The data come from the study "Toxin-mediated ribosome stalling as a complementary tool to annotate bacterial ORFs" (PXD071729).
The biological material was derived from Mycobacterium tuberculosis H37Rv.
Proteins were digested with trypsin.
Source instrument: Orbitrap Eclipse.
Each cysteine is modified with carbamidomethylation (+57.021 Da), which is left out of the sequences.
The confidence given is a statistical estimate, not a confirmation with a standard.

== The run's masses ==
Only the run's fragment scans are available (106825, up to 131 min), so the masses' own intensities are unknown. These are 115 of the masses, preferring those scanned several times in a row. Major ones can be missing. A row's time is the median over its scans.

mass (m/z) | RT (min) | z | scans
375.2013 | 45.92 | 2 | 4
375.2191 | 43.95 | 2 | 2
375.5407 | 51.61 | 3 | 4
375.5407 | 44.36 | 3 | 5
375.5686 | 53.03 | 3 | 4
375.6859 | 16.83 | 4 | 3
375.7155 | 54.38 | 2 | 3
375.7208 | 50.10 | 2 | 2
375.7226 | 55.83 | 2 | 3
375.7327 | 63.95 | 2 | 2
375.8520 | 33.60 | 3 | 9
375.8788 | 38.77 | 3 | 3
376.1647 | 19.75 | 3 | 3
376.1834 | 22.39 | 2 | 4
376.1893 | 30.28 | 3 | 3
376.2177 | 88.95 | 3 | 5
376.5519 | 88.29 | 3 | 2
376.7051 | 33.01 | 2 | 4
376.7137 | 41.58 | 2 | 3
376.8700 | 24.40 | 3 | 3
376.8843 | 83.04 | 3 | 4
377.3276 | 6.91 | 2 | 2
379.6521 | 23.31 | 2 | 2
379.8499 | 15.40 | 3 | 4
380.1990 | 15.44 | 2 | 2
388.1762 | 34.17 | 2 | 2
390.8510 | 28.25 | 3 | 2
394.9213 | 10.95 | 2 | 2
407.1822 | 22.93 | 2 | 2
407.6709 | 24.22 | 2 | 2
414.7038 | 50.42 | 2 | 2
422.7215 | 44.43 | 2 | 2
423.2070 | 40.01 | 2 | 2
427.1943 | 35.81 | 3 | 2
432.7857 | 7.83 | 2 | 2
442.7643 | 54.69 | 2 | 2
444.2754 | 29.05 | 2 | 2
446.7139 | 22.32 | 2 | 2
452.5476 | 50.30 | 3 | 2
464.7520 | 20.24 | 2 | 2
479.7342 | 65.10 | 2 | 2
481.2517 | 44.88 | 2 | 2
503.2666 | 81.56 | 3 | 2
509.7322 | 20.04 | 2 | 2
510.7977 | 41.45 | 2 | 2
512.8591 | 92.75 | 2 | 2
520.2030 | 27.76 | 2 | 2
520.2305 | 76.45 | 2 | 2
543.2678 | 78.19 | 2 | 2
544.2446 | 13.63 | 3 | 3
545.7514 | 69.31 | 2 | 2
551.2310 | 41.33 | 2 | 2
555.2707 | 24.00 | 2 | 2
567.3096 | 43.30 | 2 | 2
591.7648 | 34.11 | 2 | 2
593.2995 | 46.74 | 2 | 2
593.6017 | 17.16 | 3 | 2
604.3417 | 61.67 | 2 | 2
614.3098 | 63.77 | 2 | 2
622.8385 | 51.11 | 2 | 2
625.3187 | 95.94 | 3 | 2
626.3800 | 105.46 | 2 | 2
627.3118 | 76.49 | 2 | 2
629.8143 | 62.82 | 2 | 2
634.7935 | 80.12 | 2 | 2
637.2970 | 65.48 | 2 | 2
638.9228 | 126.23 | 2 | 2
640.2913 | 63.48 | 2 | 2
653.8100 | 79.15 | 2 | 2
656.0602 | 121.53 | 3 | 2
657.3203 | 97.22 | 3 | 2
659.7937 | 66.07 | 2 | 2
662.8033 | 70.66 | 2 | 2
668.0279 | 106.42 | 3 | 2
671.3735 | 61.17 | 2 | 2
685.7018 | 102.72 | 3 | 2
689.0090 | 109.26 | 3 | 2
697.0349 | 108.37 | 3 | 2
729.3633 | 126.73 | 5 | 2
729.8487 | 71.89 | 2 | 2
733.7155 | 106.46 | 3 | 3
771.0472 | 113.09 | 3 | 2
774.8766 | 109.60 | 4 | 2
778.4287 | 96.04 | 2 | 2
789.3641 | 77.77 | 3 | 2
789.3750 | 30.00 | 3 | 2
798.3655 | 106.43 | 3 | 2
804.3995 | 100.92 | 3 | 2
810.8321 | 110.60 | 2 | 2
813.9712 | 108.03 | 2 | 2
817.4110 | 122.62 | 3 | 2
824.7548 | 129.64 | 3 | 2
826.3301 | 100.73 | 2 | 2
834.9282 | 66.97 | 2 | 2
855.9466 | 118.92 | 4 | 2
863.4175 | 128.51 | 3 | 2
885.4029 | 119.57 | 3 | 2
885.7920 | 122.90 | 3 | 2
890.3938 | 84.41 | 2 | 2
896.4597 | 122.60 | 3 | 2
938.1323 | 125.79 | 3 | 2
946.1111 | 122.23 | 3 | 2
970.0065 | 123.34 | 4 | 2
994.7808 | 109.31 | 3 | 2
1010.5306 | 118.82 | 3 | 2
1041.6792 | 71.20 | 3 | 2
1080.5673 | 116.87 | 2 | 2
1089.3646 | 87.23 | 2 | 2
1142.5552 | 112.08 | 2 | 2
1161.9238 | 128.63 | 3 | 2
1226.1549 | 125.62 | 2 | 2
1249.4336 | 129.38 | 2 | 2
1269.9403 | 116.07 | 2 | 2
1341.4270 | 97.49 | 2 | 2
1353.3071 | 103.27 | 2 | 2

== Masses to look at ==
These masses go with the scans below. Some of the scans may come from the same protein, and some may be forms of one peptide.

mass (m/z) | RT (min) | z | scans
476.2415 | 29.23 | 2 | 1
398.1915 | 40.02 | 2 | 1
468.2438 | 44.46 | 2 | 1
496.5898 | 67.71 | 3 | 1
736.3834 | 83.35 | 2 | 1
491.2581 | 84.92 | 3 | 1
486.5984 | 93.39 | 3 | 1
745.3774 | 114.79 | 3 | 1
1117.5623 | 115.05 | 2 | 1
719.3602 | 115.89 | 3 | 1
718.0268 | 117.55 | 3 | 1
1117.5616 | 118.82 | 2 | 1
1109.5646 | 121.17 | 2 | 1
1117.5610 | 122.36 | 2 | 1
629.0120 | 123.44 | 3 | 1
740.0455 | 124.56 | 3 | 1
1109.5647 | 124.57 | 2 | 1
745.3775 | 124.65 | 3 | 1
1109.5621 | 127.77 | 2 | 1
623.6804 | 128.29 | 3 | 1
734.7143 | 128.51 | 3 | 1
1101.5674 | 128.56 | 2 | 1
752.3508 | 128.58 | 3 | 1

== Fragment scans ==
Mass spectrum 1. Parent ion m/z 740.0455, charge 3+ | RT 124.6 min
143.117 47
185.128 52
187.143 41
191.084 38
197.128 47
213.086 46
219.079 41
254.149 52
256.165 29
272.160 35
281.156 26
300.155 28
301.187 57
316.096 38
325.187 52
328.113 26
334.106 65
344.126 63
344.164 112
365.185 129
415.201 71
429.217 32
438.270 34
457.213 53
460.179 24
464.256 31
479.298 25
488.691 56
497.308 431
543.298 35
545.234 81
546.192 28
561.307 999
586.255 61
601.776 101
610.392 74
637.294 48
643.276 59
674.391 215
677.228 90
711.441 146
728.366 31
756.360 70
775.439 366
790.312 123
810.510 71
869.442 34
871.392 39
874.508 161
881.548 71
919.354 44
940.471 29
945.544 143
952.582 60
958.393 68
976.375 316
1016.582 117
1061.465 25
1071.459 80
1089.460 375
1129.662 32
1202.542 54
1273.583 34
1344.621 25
Peptide call: MSDPDMIEGIIAAVTIPVM(ox)AK
ID confidence: secure
Explained peaks:
185.128 → int(IA)
191.084 → a2
197.128 → int(PV)
213.086 → int(DP)
219.079 → b2
254.149 → int(AVT-H2O)
256.165 → int(IAA)
272.160 → int(AVT)
281.156 → y5++
300.155 → int(IEG)
301.187 → y3-CH4SO
316.096 → b3-H2O
328.113 → int(DPD)
334.106 → b3
344.126 → int(PDM)
344.164 → int(PVM(ox))
365.185 → y3
415.201 → int(PVM(ox)A)
457.213 → int(PDMI)
464.256 → y4
497.308 → y5-CH4SO
546.192 → b5
561.307 → y5
586.255 → int(PDMIE)
610.392 → y6-CH4SO
643.276 → int(PDMIEG)
674.391 → y6
677.228 → b6
711.441 → y7-CH4SO
775.439 → y7
790.312 → b7
810.510 → y8-CH4SO
874.508 → y8
881.548 → y9-CH4SO
919.354 → b8
945.544 → y9
952.582 → y10-CH4SO
976.375 → b9
1016.582 → y10
1061.465 → a10
1071.459 → b10-H2O
1089.460 → b10
1129.662 → y11
1202.542 → b11
1273.583 → b12
1344.621 → b13

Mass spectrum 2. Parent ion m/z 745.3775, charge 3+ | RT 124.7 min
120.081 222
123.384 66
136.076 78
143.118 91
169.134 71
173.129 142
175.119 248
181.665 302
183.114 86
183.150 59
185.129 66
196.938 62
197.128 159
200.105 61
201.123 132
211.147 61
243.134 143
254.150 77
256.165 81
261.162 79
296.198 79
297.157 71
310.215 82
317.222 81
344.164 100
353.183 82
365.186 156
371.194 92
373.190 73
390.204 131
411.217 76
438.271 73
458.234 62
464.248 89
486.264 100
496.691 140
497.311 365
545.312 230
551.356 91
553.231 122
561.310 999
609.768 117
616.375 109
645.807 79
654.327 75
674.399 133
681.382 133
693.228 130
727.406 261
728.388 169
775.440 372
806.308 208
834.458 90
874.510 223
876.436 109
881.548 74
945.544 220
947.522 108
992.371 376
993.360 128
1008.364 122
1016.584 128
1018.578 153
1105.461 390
Compared with scan 1, this peptide measures about 16.00 Da heavier. Recurring here: scan 1's y3, y4, y5, y6, y7, y8, y9 and y10. Shifted by that mass: that scan's b6 to 693.228, b7 to 806.308, b9 to 992.371, b10 to 1105.461.
Peptide call: MSDPDM(ox)IEGIIAAVTIPVM(ox)AK
ID confidence: uncertain
Also possible: M(ox)SDPDMIEGIIAAVTIPVM(ox)AK - uncertain
The doubt is over which residue is modified.
Explained peaks (top candidate):
201.123 → y2-NH3
256.165 → int(IAA)
310.215 → int(IPV)
344.164 → int(PVM(ox))
365.186 → y3
464.248 → y4
497.311 → y5-CH4SO
561.310 → y5
674.399 → y6
693.228 → b6
775.440 → y7
806.308 → b7
874.510 → y8
881.548 → y9-CH4SO
945.544 → y9
992.371 → b9
1016.584 → y10
1105.461 → b10

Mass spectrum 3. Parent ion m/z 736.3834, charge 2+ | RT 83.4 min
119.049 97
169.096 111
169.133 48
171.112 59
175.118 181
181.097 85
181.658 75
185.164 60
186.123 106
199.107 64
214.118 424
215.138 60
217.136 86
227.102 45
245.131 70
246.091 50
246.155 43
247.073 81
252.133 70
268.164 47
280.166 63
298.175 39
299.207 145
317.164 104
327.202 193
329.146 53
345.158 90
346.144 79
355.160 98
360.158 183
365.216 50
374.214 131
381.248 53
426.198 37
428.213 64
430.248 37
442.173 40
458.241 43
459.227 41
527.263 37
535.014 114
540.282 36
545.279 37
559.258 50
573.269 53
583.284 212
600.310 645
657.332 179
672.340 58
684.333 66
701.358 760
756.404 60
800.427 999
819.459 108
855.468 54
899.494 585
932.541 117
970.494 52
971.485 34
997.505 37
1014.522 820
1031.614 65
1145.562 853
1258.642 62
Peptide call: GGVIMDVVTPEQAR
ID confidence: secure
Explained peaks:
171.112 → int(TP-CO)
175.118 → y1
181.097 → int(TP-H2O)
186.123 → a3
199.107 → int(TP)
214.118 → b3
217.136 → int(IM-CO)
227.102 → int(PE)
245.131 → int(IM)
246.155 → y2
247.073 → int(MD)
280.166 → int(VTP-H2O)
298.175 → int(VTP)
299.207 → a4
327.202 → b4
329.146 → int(EQA)
346.144 → int(MDV)
355.160 → int(PEQ)
360.158 → int(IMD)
374.214 → y3
426.198 → int(PEQA)
430.248 → a5
458.241 → b5
459.227 → int(VIMD)
545.279 → a6
573.269 → b6
583.284 → y5-NH3
600.310 → y5
672.340 → b7
684.333 → y6-NH3
701.358 → y6
800.427 → y7
899.494 → y8
997.505 → y9-NH3
1014.522 → y9
1145.562 → y10
1258.642 → y11

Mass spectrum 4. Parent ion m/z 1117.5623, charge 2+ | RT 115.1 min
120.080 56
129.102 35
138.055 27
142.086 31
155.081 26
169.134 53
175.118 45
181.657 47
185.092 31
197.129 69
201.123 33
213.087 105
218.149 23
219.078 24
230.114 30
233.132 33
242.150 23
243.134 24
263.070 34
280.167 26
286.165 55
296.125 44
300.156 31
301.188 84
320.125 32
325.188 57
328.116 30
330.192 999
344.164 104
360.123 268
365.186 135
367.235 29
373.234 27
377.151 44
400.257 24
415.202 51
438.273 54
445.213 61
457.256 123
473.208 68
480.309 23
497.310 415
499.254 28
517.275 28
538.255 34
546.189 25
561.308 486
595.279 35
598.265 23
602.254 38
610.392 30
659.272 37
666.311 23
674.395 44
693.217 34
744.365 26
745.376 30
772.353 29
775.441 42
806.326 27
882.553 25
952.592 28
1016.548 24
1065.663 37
Against scan 1, this peptide measures about 16.00 Da heavier. Shared peaks include that scan's b2, b5, y3, y5, y6 and y7. Moved by the same mass: scan 1's b6 to 693.217.
Peptide call: MSDPDM(ox)IEGIIAAVTIPVM(ox)AK
ID confidence: probable
Explained peaks:
129.102 → y1-H2O
201.123 → y2-NH3
218.149 → y2
219.078 → b2
301.188 → y3-CH4SO
365.186 → y3
400.257 → y4-CH4SO
497.310 → y5-CH4SO
546.189 → b5
561.308 → y5
610.392 → y6-CH4SO
674.395 → y6
693.217 → b6
775.441 → y7
1065.663 → y11-CH4SO

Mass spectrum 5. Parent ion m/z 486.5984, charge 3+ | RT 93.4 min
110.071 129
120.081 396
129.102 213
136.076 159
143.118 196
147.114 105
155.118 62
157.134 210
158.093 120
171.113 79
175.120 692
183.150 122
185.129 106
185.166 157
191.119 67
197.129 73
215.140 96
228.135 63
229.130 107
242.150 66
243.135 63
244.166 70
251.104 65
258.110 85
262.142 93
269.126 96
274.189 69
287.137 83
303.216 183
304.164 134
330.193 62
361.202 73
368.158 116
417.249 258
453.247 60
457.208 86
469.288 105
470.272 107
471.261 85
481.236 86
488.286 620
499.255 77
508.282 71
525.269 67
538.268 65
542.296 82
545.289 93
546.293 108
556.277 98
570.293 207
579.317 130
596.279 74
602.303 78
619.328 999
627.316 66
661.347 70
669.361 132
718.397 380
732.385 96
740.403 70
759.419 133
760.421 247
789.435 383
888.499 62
Peptide call: IAEGAGAVAVMALER
ID confidence: secure
Explained peaks:
143.118 → int(AV-CO)
157.134 → a2
158.093 → y1-NH3
171.113 → int(AV)
175.120 → y1
185.129 → b2
215.140 → int(LE-CO)
228.135 → int(GAV)
242.150 → int(AVA)
243.135 → int(LE)
258.110 → int(AEG)
287.137 → y2-NH3
304.164 → y2
417.249 → y3
470.272 → y4-H2O
471.261 → y4-NH3
488.286 → y4
499.255 → b6
542.296 → a7
570.293 → b7
602.303 → y5-NH3
619.328 → y5
669.361 → b8
718.397 → y6
740.403 → b9
789.435 → y7
888.499 → y8

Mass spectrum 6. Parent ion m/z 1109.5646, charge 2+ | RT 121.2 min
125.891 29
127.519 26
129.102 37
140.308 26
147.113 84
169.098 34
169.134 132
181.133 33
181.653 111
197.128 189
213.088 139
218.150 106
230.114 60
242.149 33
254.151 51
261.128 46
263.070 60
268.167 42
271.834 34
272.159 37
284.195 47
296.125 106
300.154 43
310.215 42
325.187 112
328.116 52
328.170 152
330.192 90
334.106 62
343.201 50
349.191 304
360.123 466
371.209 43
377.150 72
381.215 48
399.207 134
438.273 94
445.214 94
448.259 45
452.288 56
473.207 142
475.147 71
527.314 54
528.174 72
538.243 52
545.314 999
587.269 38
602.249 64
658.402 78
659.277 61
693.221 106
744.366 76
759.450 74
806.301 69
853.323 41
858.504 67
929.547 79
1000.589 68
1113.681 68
Compared with scan 4, this peptide measures about 16.00 Da lighter. Shared peaks include that scan's b6 and y2. Moved by the same mass: that scan's y3 to 349.191, y5 to 545.314, y6 to 658.402, y7 to 759.450.
Peptide call: MSDPDM(ox)IEGIIAAVTIPVMAK
ID confidence: secure
Explained peaks:
129.102 → y1-H2O
147.113 → y1
169.134 → int(PV-CO)
197.128 → int(PV)
213.088 → int(DP)
218.150 → y2
242.149 → int(AAV)
254.151 → int(AVT-H2O)
261.128 → int(M(ox)I)
263.070 → int(DM(ox))
272.159 → int(AVT)
284.195 → int(GII)
300.154 → int(IEG)
310.215 → int(IPV)
328.116 → int(DPD)
328.170 → int(PVM)
334.106 → b3
349.191 → y3
360.123 → int(PDM(ox))
399.207 → int(PVMA)
448.259 → y4
473.207 → int(PDM(ox)I)
475.147 → int(DPDM(ox))
528.174 → b5-H2O
545.314 → y5
602.249 → int(PDM(ox)IE)
658.402 → y6
693.221 → b6
759.450 → y7
806.301 → b7
858.504 → y8
929.547 → y9
1000.589 → y10
1113.681 → y11

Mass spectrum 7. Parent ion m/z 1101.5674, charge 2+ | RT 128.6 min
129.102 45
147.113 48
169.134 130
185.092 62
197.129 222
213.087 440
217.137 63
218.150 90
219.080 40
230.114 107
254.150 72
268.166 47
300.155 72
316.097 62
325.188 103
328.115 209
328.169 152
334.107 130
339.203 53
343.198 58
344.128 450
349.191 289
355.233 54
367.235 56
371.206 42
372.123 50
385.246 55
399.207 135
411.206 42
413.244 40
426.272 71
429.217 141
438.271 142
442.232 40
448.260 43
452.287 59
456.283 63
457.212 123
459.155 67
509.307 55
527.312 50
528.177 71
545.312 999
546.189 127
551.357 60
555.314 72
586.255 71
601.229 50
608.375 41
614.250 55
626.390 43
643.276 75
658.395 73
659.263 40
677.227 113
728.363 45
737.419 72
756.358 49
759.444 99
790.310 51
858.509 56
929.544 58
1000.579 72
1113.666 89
Compared with scan 6, the neutral mass is about 15.99 Da lighter. The peaks in common include that scan's y4, y5, y6, y7, y8, y9, y10 and y11. Moved by the same mass: that scan's b6 to 677.227, b7 to 790.310.
Peptide call: MSDPDMIEGIIAAVTIPVMAK
ID confidence: secure
Explained peaks:
129.102 → y1-H2O
147.113 → y1
218.150 → y2
219.080 → b2
300.155 → int(IEG)
316.097 → b3-H2O
328.115 → int(DPD)
328.169 → int(PVM)
334.107 → b3
343.198 → int(AAVT)
344.128 → int(PDM)
349.191 → y3
355.233 → int(GIIA)
385.246 → int(AVTI)
399.207 → int(PVMA)
448.260 → y4
457.212 → int(PDMI)
459.155 → int(DPDM)
528.177 → b5-H2O
545.312 → y5
546.189 → b5
586.255 → int(PDMIE)
643.276 → int(PDMIEG)
658.395 → y6
677.227 → b6
759.444 → y7
790.310 → b7
858.509 → y8
929.544 → y9
1000.579 → y10
1113.666 → y11

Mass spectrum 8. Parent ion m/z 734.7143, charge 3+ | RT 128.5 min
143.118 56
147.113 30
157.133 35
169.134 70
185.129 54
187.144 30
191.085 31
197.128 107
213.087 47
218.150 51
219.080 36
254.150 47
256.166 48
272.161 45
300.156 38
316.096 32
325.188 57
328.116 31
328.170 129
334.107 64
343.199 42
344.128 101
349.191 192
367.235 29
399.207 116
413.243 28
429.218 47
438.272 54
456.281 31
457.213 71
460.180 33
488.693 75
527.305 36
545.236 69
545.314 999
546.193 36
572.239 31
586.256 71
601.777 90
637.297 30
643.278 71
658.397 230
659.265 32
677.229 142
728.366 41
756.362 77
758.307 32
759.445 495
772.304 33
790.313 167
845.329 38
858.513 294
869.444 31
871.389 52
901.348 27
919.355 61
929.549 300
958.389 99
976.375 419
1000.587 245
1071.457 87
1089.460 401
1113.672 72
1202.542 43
Same neutral mass as scan 7, in a different charge state and at about the same time. Recurring here: scan 7's y3, y5, y6, y7, y8, y9, y10 and y11.
Peptide call: MSDPDMIEGIIAAVTIPVMAK
ID confidence: secure
Explained peaks:
147.113 → y1
157.133 → int(IA-CO)
169.134 → int(PV-CO)
185.129 → int(IA)
191.085 → a2
197.128 → int(PV)
213.087 → int(DP)
218.150 → y2
219.080 → b2
254.150 → int(AVT-H2O)
256.166 → int(IAA)
272.161 → int(AVT)
300.156 → int(IEG)
316.096 → b3-H2O
328.116 → int(DPD)
328.170 → int(PVM)
334.107 → b3
343.199 → int(AAVT)
344.128 → int(PDM)
349.191 → y3
399.207 → int(PVMA)
413.243 → int(IEGI)
457.213 → int(PDMI)
545.314 → y5
586.256 → int(PDMIE)
643.278 → int(PDMIEG)
658.397 → y6
677.229 → b6
759.445 → y7
772.304 → b7-H2O
790.313 → b7
858.513 → y8
901.348 → b8-H2O
919.355 → b8
929.549 → y9
976.375 → b9
1000.587 → y10
1071.457 → b10-H2O
1089.460 → b10
1113.672 → y11
1202.542 → b11

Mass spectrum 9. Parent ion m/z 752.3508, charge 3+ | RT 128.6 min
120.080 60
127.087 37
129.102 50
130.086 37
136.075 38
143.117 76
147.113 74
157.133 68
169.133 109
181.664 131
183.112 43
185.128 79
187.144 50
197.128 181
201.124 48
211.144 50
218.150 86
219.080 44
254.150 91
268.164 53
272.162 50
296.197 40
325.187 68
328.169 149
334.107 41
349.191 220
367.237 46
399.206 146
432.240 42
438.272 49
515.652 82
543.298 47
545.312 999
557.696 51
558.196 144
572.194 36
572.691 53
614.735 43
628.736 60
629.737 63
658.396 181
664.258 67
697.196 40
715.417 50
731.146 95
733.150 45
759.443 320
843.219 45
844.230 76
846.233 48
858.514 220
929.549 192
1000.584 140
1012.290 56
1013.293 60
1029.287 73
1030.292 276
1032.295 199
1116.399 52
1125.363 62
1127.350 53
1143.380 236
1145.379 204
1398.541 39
Relative to scan 8, the neutral mass is about 52.91 Da heavier. Recurring here: scan 8's y2, y3, y5, y6, y7, y8, y9 and y10. Shifted by that mass: that scan's b7 to 843.219, b9 to 1029.287.
Peptide call: MSDPDMIEGIIAAVTIPVMAK and an iron(III) ion in place of three protons (+52.911 Da), position not fixed by the fragments
ID confidence: probable
Explained peaks:
129.102 → y1-H2O
130.086 → y1-NH3
147.113 → y1
157.133 → int(IA-CO)
169.133 → int(PV-CO)
185.128 → int(IA)
197.128 → int(PV)
201.124 → y2-NH3
211.144 → int(IP)
218.150 → y2
219.080 → b2
254.150 → int(AVT-H2O)
272.162 → int(AVT)
328.169 → int(PVM)
334.107 → b3
349.191 → y3
399.206 → int(PVMA)
545.312 → y5
658.396 → y6
759.443 → y7
843.219 → b7
858.514 → y8
929.549 → y9
1000.584 → y10
1029.287 → b9

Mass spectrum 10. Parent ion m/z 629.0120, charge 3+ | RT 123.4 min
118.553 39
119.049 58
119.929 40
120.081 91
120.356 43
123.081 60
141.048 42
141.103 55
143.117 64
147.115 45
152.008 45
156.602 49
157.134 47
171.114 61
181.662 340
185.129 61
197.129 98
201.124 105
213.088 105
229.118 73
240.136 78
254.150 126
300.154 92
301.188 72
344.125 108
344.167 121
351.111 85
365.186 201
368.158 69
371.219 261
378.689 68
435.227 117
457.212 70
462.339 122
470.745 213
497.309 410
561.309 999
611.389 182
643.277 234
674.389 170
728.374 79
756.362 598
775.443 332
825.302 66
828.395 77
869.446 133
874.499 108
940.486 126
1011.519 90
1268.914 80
Relative to scan 1, this peptide measures about 333.10 Da lighter. Shared peaks include that scan's y3, y5, y6, y7 and y8. Moved by the same mass: scan 1's b5 to 213.088 (b2 here), b6 to 344.125 (b3 here), b7 to 457.212 (b4 here), b9 to 643.277 (b6 here), b10 to 756.362 (b7 here).
Peptide call: PDMIEGIIAAVTIPVM(ox)AK
ID confidence: secure
Explained peaks:
143.117 → int(GI-CO)
147.115 → y1
157.134 → int(IA-CO)
171.114 → int(GI)
185.129 → int(IA)
197.129 → int(PV)
201.124 → y2-NH3
213.088 → b2
300.154 → int(IEG)
301.188 → y3-CH4SO
344.125 → b3
344.167 → int(PVM(ox))
365.186 → y3
457.212 → b4
497.309 → y5-CH4SO
561.309 → y5
643.277 → b6
674.389 → y6
756.362 → b7
775.443 → y7
869.446 → b8
874.499 → y8
940.486 → b9
1011.519 → b10

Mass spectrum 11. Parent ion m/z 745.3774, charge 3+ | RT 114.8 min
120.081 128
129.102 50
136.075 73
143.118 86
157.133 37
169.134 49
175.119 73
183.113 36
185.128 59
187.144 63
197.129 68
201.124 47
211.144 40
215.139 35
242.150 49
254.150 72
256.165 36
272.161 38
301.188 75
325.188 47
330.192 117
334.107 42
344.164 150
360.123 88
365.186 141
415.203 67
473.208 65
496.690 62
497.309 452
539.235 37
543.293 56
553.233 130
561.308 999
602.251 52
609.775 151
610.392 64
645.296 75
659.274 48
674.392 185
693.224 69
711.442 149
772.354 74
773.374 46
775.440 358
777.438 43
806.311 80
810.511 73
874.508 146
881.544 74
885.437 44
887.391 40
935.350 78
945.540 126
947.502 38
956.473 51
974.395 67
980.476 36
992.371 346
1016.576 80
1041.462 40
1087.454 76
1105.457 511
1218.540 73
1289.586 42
Same neutral mass as scan 4, at another charge and at about the same time. Shared peaks include scan 4's b6, y3, y5, y6 and y7.
Peptide call: MSDPDM(ox)IEGIIAAVTIPVM(ox)AK
ID confidence: probable
Also possible: M(ox)SDPDMIEGIIAAVTIPVM(ox)AK - outside chance
The doubt is over which residue is modified.
Explained peaks (top candidate):
129.102 → y1-H2O
157.133 → int(IA-CO)
169.134 → int(PV-CO)
185.128 → int(IA)
187.144 → int(TI-CO)
197.129 → int(PV)
201.124 → y2-NH3
211.144 → int(IP)
215.139 → int(TI)
242.150 → int(AAV)
254.150 → int(AVT-H2O)
256.165 → int(IAA)
272.161 → int(AVT)
301.188 → y3-CH4SO
334.107 → b3
344.164 → int(PVM(ox))
360.123 → int(PDM(ox))
365.186 → y3
415.203 → int(PVM(ox)A)
473.208 → int(PDM(ox)I)
497.309 → y5-CH4SO
561.308 → y5
602.251 → int(PDM(ox)IE)
610.392 → y6-CH4SO
659.274 → int(PDM(ox)IEG)
674.392 → y6
693.224 → b6
711.442 → y7-CH4SO
775.440 → y7
806.311 → b7
810.511 → y8-CH4SO
874.508 → y8
881.544 → y9-CH4SO
935.350 → b8
945.540 → y9
992.371 → b9
1016.576 → y10
1041.462 → b10-CH4SO
1087.454 → b10-H2O
1105.457 → b10
1218.540 → b11
1289.586 → b12

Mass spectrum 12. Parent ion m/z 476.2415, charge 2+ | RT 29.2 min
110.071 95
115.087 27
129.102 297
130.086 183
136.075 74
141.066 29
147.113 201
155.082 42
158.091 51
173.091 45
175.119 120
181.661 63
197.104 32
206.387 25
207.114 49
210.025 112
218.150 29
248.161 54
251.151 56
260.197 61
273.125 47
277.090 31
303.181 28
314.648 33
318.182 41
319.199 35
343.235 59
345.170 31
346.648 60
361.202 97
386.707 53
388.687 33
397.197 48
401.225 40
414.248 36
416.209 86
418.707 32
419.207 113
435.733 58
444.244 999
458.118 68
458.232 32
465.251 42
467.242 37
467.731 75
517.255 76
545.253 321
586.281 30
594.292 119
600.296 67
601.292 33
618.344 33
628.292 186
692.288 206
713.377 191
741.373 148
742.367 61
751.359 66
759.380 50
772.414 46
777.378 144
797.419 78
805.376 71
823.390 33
Peptide call: RGMAEM(ox)LK
ID confidence: secure
Explained peaks:
129.102 → y1-H2O
130.086 → y1-NH3
147.113 → y1
197.104 → b2-NH3
260.197 → y2
273.125 → b5++
343.235 → y3-CH4SO
345.170 → b3
346.648 → b6++
416.209 → b4
444.244 → prec-CH4SO++
467.242 → prec-H2O++
467.731 → prec-NH3++
517.255 → a5
545.253 → b5
628.292 → b6-CH4SO
692.288 → b6
741.373 → b7-CH4SO
777.378 → y7-H2O
805.376 → b7

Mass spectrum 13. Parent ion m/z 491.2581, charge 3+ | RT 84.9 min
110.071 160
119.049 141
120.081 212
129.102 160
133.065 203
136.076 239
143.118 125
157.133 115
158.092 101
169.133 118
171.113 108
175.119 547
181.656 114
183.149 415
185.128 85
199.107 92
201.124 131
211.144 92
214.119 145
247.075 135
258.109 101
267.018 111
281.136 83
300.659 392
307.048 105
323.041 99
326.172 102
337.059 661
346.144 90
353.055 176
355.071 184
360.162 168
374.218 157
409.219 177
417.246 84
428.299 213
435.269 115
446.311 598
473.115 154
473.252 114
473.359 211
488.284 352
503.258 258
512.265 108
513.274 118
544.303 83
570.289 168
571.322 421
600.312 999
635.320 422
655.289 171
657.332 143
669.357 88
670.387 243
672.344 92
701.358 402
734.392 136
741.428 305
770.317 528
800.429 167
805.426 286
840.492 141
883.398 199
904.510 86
Same neutral mass as scan 3, at another charge, but 2 min later. Recurring here: that scan's b3, b7, y1, y3, y5, y6 and y7.
Peptide call: GGVIMDVVTPEQAR
ID confidence: secure
Explained peaks:
158.092 → y1-NH3
175.119 → y1
214.119 → b3
300.659 → y5++
346.144 → int(MDV)
360.162 → int(IMD)
374.218 → y3
503.258 → y4
600.312 → y5
672.344 → b7
701.358 → y6
800.429 → y7
Further peaks fit a co-eluting peptide: IAEGAGAVAVM(ox)ALER [z=3] - b2 185.128, y3 417.246, y4 488.284, b7 570.289, y5 635.320, b8 669.357, y6 734.392, y7 805.426

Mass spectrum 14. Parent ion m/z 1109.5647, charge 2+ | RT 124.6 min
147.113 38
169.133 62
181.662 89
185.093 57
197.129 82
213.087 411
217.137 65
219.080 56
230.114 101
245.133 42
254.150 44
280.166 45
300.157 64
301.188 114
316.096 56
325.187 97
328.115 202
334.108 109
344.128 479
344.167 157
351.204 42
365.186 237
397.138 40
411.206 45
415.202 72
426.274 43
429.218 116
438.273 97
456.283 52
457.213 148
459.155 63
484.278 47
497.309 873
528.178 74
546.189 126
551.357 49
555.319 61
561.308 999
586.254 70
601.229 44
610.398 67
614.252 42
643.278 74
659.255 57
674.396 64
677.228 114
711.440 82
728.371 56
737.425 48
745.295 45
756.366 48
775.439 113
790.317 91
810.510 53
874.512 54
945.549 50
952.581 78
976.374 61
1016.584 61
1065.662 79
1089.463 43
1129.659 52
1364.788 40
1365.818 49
Same neutral mass as scan 1, at another charge and at about the same time. Shared peaks include that scan's y3, y5, y6, y7, y8, y9, y10 and y11.
Peptide call: MSDPDMIEGIIAAVTIPVM(ox)AK
ID confidence: secure
Explained peaks:
147.113 → y1
219.080 → b2
300.157 → int(IEG)
301.188 → y3-CH4SO
316.096 → b3-H2O
328.115 → int(DPD)
334.108 → b3
344.128 → int(PDM)
344.167 → int(PVM(ox))
365.186 → y3
415.202 → int(PVM(ox)A)
457.213 → int(PDMI)
459.155 → int(DPDM)
497.309 → y5-CH4SO
528.178 → b5-H2O
546.189 → b5
561.308 → y5
586.254 → int(PDMIE)
610.398 → y6-CH4SO
643.278 → int(PDMIEG)
674.396 → y6
677.228 → b6
711.440 → y7-CH4SO
775.439 → y7
790.317 → b7
810.510 → y8-CH4SO
874.512 → y8
945.549 → y9
952.581 → y10-CH4SO
976.374 → b9
1016.584 → y10
1089.463 → b10
1129.659 → y11

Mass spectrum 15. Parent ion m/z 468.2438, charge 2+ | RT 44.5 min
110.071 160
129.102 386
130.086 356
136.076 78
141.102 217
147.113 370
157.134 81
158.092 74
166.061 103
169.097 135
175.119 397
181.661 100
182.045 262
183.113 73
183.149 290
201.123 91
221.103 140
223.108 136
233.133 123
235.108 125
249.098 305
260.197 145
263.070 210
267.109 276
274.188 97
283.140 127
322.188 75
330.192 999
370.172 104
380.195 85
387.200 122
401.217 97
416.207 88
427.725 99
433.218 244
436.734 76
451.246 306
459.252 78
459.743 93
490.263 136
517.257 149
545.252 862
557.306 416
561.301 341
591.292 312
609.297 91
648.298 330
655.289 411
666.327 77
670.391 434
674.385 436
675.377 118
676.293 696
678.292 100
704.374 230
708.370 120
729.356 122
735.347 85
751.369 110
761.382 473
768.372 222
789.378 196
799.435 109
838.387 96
Compared with scan 12, the neutral mass is about 16.00 Da lighter. The peaks in common include scan 12's b4, b5, y1 and y2. Shifted by that mass: that scan's b6 to 676.293, b7 to 789.378.
Peptide call: RGMAEMLK
ID confidence: probable
Explained peaks:
129.102 → y1-H2O
130.086 → y1-NH3
147.113 → y1
260.197 → y2
416.207 → b4
517.257 → a5
545.252 → b5
648.298 → a6
676.293 → b6
761.382 → y7-H2O
789.378 → b7

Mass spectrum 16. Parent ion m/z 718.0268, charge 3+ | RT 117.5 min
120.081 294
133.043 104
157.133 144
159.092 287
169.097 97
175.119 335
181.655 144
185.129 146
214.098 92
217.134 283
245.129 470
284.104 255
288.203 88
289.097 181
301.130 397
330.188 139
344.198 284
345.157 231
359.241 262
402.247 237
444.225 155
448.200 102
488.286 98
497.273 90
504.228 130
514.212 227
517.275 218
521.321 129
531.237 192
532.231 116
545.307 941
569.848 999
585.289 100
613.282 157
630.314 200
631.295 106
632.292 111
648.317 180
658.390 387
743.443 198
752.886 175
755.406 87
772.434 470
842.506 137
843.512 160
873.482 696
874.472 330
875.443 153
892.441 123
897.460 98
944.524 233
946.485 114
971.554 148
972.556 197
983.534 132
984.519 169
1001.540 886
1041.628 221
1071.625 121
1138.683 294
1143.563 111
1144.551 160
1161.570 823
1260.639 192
Peptide call: WNFTVPFVCGATNLGEALR
ID confidence: secure
Explained peaks:
120.081 → imm F
133.043 → imm C(cam)
159.092 → imm W
175.119 → y1
217.134 → int(PF-CO)
245.129 → int(PF)
284.104 → b2-NH3
288.203 → y2
289.097 → int(CGA)
301.130 → b2
344.198 → int(VPF)
359.241 → y3
448.200 → b3
488.286 → y4
504.228 → int(PFVC)
531.237 → b4-H2O
545.307 → y5
631.295 → b5-NH3
632.292 → int(PFVCGA)
648.317 → b5
658.390 → y6
752.886 → y14++
755.406 → y7-NH3
772.434 → y7
873.482 → y8
892.441 → b7
944.524 → y9
983.534 → y10-H2O
984.519 → y10-NH3
1001.540 → y10
1143.563 → y11-H2O
1144.551 → y11-NH3
1161.570 → y11
1260.639 → y12
Further peaks fit a co-eluting peptide: ALPAVSAAVGDQVEVLLDGGIR [z=3] - b2 185.129, y4 402.247, y5 517.275, y7 743.443, y9 971.554

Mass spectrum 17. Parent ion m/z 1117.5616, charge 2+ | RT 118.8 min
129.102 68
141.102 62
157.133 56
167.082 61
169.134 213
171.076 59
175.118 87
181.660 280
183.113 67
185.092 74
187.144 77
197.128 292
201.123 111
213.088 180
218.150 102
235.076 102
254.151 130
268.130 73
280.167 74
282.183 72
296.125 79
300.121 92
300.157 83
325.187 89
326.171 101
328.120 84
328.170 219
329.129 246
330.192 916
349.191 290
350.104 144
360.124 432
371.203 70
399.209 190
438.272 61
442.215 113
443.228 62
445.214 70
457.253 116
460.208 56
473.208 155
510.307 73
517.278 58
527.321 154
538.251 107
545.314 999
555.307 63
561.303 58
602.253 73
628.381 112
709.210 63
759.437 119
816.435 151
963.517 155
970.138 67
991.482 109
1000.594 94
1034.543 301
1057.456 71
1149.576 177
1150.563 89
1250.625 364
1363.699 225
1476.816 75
Compared with scan 6, the neutral mass is about 15.99 Da heavier. The peaks in common include that scan's y2, y3, y5, y7 and y10. Shifted by that mass: that scan's b3 to 350.104, b6 to 709.210.
Peptide call: M(ox)SDPDM(ox)IEGIIAAVTIPVMAK
ID confidence: probable
Explained peaks:
129.102 → y1-H2O
171.076 → b2-CH4SO
201.123 → y2-NH3
218.150 → y2
235.076 → b2
300.121 → int(SDP)
300.157 → int(IEG)
328.170 → int(PVM)
349.191 → y3
350.104 → b3
360.124 → int(PDM(ox))
399.209 → int(PVMA)
473.208 → int(PDM(ox)I)
545.314 → y5
602.253 → int(PDM(ox)IE)
709.210 → b6
759.437 → y7
1000.594 → y10
1057.456 → b10-CH4SO

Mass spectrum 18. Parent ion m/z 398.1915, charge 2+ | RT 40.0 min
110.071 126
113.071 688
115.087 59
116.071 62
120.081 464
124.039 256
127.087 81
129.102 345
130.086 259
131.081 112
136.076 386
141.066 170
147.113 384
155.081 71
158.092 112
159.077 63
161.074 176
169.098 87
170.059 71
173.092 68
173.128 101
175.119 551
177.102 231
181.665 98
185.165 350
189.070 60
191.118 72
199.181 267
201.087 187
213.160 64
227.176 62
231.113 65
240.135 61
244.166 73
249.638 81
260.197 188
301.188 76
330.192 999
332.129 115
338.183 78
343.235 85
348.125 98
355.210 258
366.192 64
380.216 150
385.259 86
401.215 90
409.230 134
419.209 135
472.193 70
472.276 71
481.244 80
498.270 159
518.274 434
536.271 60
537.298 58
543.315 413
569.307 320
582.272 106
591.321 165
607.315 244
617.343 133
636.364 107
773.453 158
Compared with scan 12, this peptide measures about 156.10 Da lighter. Shared peaks include that scan's y1 and y2. Moved by the same mass: that scan's b3 to 189.070 (b2 here).
Peptide call: GMAEM(ox)LK
ID confidence: secure
Explained peaks:
129.102 → y1-H2O
130.086 → y1-NH3
147.113 → y1
161.074 → a2
189.070 → b2
260.197 → y2
343.235 → y3-CH4SO
366.192 → prec-CH4SO++
472.276 → y4-CH4SO
536.271 → y4
543.315 → y5-CH4SO
607.315 → y5

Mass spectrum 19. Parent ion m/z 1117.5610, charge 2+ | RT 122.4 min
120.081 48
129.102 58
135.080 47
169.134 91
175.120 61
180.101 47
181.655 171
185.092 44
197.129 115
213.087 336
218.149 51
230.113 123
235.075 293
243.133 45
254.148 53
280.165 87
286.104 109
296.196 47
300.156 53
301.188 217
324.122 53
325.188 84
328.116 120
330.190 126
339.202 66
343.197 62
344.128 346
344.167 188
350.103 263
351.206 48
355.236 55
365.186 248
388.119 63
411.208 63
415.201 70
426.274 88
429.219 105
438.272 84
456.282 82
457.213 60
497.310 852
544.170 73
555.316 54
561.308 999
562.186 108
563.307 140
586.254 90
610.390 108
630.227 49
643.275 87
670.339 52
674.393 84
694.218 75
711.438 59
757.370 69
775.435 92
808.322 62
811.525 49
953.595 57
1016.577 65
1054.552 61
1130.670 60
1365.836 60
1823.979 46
Same precursor as scan 17, but 4 min later. A modification may sit on another residue here, which would move the fragments between the two sites. The peaks in common include scan 17's b2, b3 and y2.
Peptide call: M(ox)SDPDMIEGIIAAVTIPVM(ox)AK
ID confidence: probable
Explained peaks:
129.102 → y1-H2O
218.149 → y2
235.075 → b2
286.104 → b3-CH4SO
300.156 → int(IEG)
301.188 → y3-CH4SO
328.116 → int(DPD)
343.197 → int(AAVT)
344.128 → int(PDM)
344.167 → int(PVM(ox))
350.103 → b3
355.236 → int(GIIA)
365.186 → y3
415.201 → int(PVM(ox)A)
457.213 → int(PDMI)
497.310 → y5-CH4SO
544.170 → b5-H2O
561.308 → y5
562.186 → b5
586.254 → int(PDMIE)
610.390 → y6-CH4SO
643.275 → int(PDMIEG)
674.393 → y6
711.438 → y7-CH4SO
775.435 → y7
1016.577 → y10

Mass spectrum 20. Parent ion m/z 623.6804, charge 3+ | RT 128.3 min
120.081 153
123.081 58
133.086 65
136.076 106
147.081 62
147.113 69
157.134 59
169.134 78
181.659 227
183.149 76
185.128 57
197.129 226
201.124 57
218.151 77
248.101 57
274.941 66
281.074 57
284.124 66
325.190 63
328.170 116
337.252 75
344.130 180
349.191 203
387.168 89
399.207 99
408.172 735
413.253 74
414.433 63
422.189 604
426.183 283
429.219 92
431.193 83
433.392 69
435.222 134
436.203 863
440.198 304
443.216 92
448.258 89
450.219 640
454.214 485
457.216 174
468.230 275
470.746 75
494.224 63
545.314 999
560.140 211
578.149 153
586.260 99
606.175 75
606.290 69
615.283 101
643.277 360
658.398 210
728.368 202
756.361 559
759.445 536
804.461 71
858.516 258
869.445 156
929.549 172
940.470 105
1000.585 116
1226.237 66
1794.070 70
Relative to scan 10, the neutral mass is about 15.99 Da lighter. Shared peaks include that scan's b3, b4, b6, b7, b8 and y1. Shifted by that mass: scan 10's y3 to 349.191, y5 to 545.314, y6 to 658.398, y7 to 759.445, y8 to 858.516.
Peptide call: PDMIEGIIAAVTIPVMAK
ID confidence: secure
Explained peaks:
147.113 → y1
201.124 → y2-NH3
218.151 → y2
328.170 → int(PVM)
344.130 → b3
349.191 → y3
399.207 → int(PVMA)
429.219 → a4
431.193 → int(MIEG)
448.258 → y4
457.216 → b4
545.314 → y5
586.260 → b5
615.283 → a6
643.277 → b6
658.398 → y6
728.368 → a7
756.361 → b7
759.445 → y7
858.516 → y8
869.445 → b8
929.549 → y9
1000.585 → y10

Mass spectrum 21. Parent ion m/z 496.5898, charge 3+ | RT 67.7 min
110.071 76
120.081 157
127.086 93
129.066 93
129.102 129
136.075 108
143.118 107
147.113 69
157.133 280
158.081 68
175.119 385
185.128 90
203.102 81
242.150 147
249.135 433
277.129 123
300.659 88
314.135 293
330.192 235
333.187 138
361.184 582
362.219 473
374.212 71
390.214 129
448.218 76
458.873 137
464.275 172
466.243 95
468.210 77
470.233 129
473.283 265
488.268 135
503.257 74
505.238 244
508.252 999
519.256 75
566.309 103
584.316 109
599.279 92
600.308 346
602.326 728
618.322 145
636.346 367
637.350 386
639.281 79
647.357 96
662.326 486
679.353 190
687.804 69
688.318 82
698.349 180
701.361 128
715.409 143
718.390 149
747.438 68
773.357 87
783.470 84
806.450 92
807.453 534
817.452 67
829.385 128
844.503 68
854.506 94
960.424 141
Relative to scan 13, the neutral mass is about 16.00 Da heavier. Shared peaks include scan 13's y1, y3, y4, y5, y5++ and y6.
Peptide call: GGVIM(ox)DVVTPEQAR
ID confidence: probable
Explained peaks:
175.119 → y1
300.659 → y5++
374.212 → y3
503.257 → y4
600.308 → y5
701.361 → y6
Further peaks fit a co-eluting peptide: ALGIAVYQR [z=2] - b2 185.128, b3 242.150, y3 466.243, y5 636.346, y7 806.450

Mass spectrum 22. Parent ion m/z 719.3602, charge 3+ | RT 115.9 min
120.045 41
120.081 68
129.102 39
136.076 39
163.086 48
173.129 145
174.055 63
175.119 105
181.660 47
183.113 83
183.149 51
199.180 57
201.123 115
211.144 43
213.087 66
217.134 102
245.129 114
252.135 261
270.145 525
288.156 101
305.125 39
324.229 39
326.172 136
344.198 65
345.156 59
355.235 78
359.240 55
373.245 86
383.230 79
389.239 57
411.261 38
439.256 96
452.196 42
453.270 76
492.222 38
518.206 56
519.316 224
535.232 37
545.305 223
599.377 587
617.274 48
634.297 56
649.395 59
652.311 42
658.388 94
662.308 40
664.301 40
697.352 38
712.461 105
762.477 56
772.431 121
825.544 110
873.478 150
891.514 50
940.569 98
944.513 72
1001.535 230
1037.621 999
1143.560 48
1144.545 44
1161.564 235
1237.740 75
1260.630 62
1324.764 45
Compared with scan 16, the neutral mass is about 4.00 Da heavier. Shared peaks include scan 16's y5, y6, y7, y8, y9, y10, y11 and y12. Shifted by that mass: scan 16's b2 to 305.125, b3 to 452.196, b5 to 652.311.
Peptide call: W(kyn)NFTVPFVCGATNLGEALR
ID confidence: probable
Explained peaks:
120.081 → imm F
163.086 → a1
175.119 → y1
305.125 → b2
344.198 → int(VPF)
359.240 → y3
452.196 → b3
535.232 → b4-H2O
545.305 → y5
634.297 → b5-H2O
652.311 → b5
658.388 → y6
772.431 → y7
873.478 → y8
944.513 → y9
1001.535 → y10
1143.560 → y11-H2O
1144.545 → y11-NH3
1161.564 → y11
1260.630 → y12

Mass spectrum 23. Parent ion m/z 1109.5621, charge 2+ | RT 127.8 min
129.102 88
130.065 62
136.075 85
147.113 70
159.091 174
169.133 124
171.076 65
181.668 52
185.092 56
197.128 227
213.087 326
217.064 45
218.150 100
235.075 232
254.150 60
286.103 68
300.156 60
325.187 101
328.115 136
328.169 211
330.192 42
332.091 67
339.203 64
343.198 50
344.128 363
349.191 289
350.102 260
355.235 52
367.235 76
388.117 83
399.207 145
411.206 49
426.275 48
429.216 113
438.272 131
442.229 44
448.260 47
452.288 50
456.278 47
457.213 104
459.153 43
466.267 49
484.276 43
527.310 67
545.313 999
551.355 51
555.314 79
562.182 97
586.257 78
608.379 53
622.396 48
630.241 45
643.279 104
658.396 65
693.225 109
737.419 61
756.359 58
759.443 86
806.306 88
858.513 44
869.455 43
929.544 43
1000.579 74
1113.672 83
Same precursor as scan 6, but 7 min later. A modification may sit on another residue here, which would move the fragments between the two sites. Recurring here: that scan's y4, y5, y6, y7, y8, y9, y10 and y11.
Peptide call: M(ox)SDPDMIEGIIAAVTIPVMAK
ID confidence: secure
Explained peaks:
129.102 → y1-H2O
147.113 → y1
169.133 → int(PV-CO)
171.076 → b2-CH4SO
185.092 → int(DP-CO)
197.128 → int(PV)
213.087 → int(DP)
217.064 → b2-H2O
218.150 → y2
235.075 → b2
286.103 → b3-CH4SO
300.156 → int(IEG)
328.115 → int(DPD)
328.169 → int(PVM)
332.091 → b3-H2O
343.198 → int(AAVT)
344.128 → int(PDM)
349.191 → y3
350.102 → b3
355.235 → int(GIIA)
399.207 → int(PVMA)
448.260 → y4
457.213 → int(PDMI)
459.153 → int(DPDM)
545.313 → y5
562.182 → b5
586.257 → int(PDMIE)
643.279 → int(PDMIEG)
658.396 → y6
693.225 → b6
759.443 → y7
806.306 → b7
858.513 → y8
929.544 → y9
1000.579 → y10
1113.672 → y11

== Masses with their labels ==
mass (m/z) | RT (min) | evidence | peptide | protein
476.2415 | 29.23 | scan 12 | RGMAEM(ox)LK | pdxS
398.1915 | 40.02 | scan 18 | GMAEM(ox)LK | pdxS
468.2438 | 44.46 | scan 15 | RGMAEMLK | pdxS
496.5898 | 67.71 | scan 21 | GGVIM(ox)DVVTPEQAR | pdxS
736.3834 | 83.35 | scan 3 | GGVIMDVVTPEQAR | pdxS
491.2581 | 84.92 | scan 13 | GGVIMDVVTPEQAR | pdxS
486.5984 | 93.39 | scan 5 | IAEGAGAVAVMALER | pdxS
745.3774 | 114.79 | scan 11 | MSDPDM(ox)IEGIIAAVTIPVM(ox)AK (site uncertain) | pdxS
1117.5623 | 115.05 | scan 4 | MSDPDM(ox)IEGIIAAVTIPVM(ox)AK | pdxS
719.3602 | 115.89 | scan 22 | W(kyn)NFTVPFVCGATNLGEALR | pdxS
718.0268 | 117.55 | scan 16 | WNFTVPFVCGATNLGEALR | pdxS
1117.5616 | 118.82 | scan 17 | M(ox)SDPDM(ox)IEGIIAAVTIPVMAK | pdxS
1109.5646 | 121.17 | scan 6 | MSDPDM(ox)IEGIIAAVTIPVMAK | pdxS
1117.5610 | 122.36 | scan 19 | M(ox)SDPDMIEGIIAAVTIPVM(ox)AK | pdxS
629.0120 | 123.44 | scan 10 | PDMIEGIIAAVTIPVM(ox)AK | pdxS
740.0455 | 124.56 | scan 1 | MSDPDMIEGIIAAVTIPVM(ox)AK | pdxS
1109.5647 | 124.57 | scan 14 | MSDPDMIEGIIAAVTIPVM(ox)AK | pdxS
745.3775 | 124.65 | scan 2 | MSDPDM(ox)IEGIIAAVTIPVM(ox)AK (site uncertain) | pdxS
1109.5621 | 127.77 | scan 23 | M(ox)SDPDMIEGIIAAVTIPVMAK | pdxS
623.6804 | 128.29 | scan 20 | PDMIEGIIAAVTIPVMAK | pdxS
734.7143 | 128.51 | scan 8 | MSDPDMIEGIIAAVTIPVMAK | pdxS
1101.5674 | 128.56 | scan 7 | MSDPDMIEGIIAAVTIPVMAK | pdxS
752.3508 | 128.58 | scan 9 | MSDPDMIEGIIAAVTIPVMAK and an iron(III) ion in place of three protons (+52.911 Da), position not fixed by the fragments | pdxS

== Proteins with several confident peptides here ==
- Scans 1, 2, 3, 4, 5, 6, 7, 8, 9, 10, 11, 12, 13, 14, 15, 16, 17, 18, 19, 20, 21, 22 and 23: 7 peptides of Pyridoxal 5'-phosphate synthase subunit PdxS (pdxS, P9WII9). These scans cover residues 16-52, 66-86 and 124-142 of its 299 residues.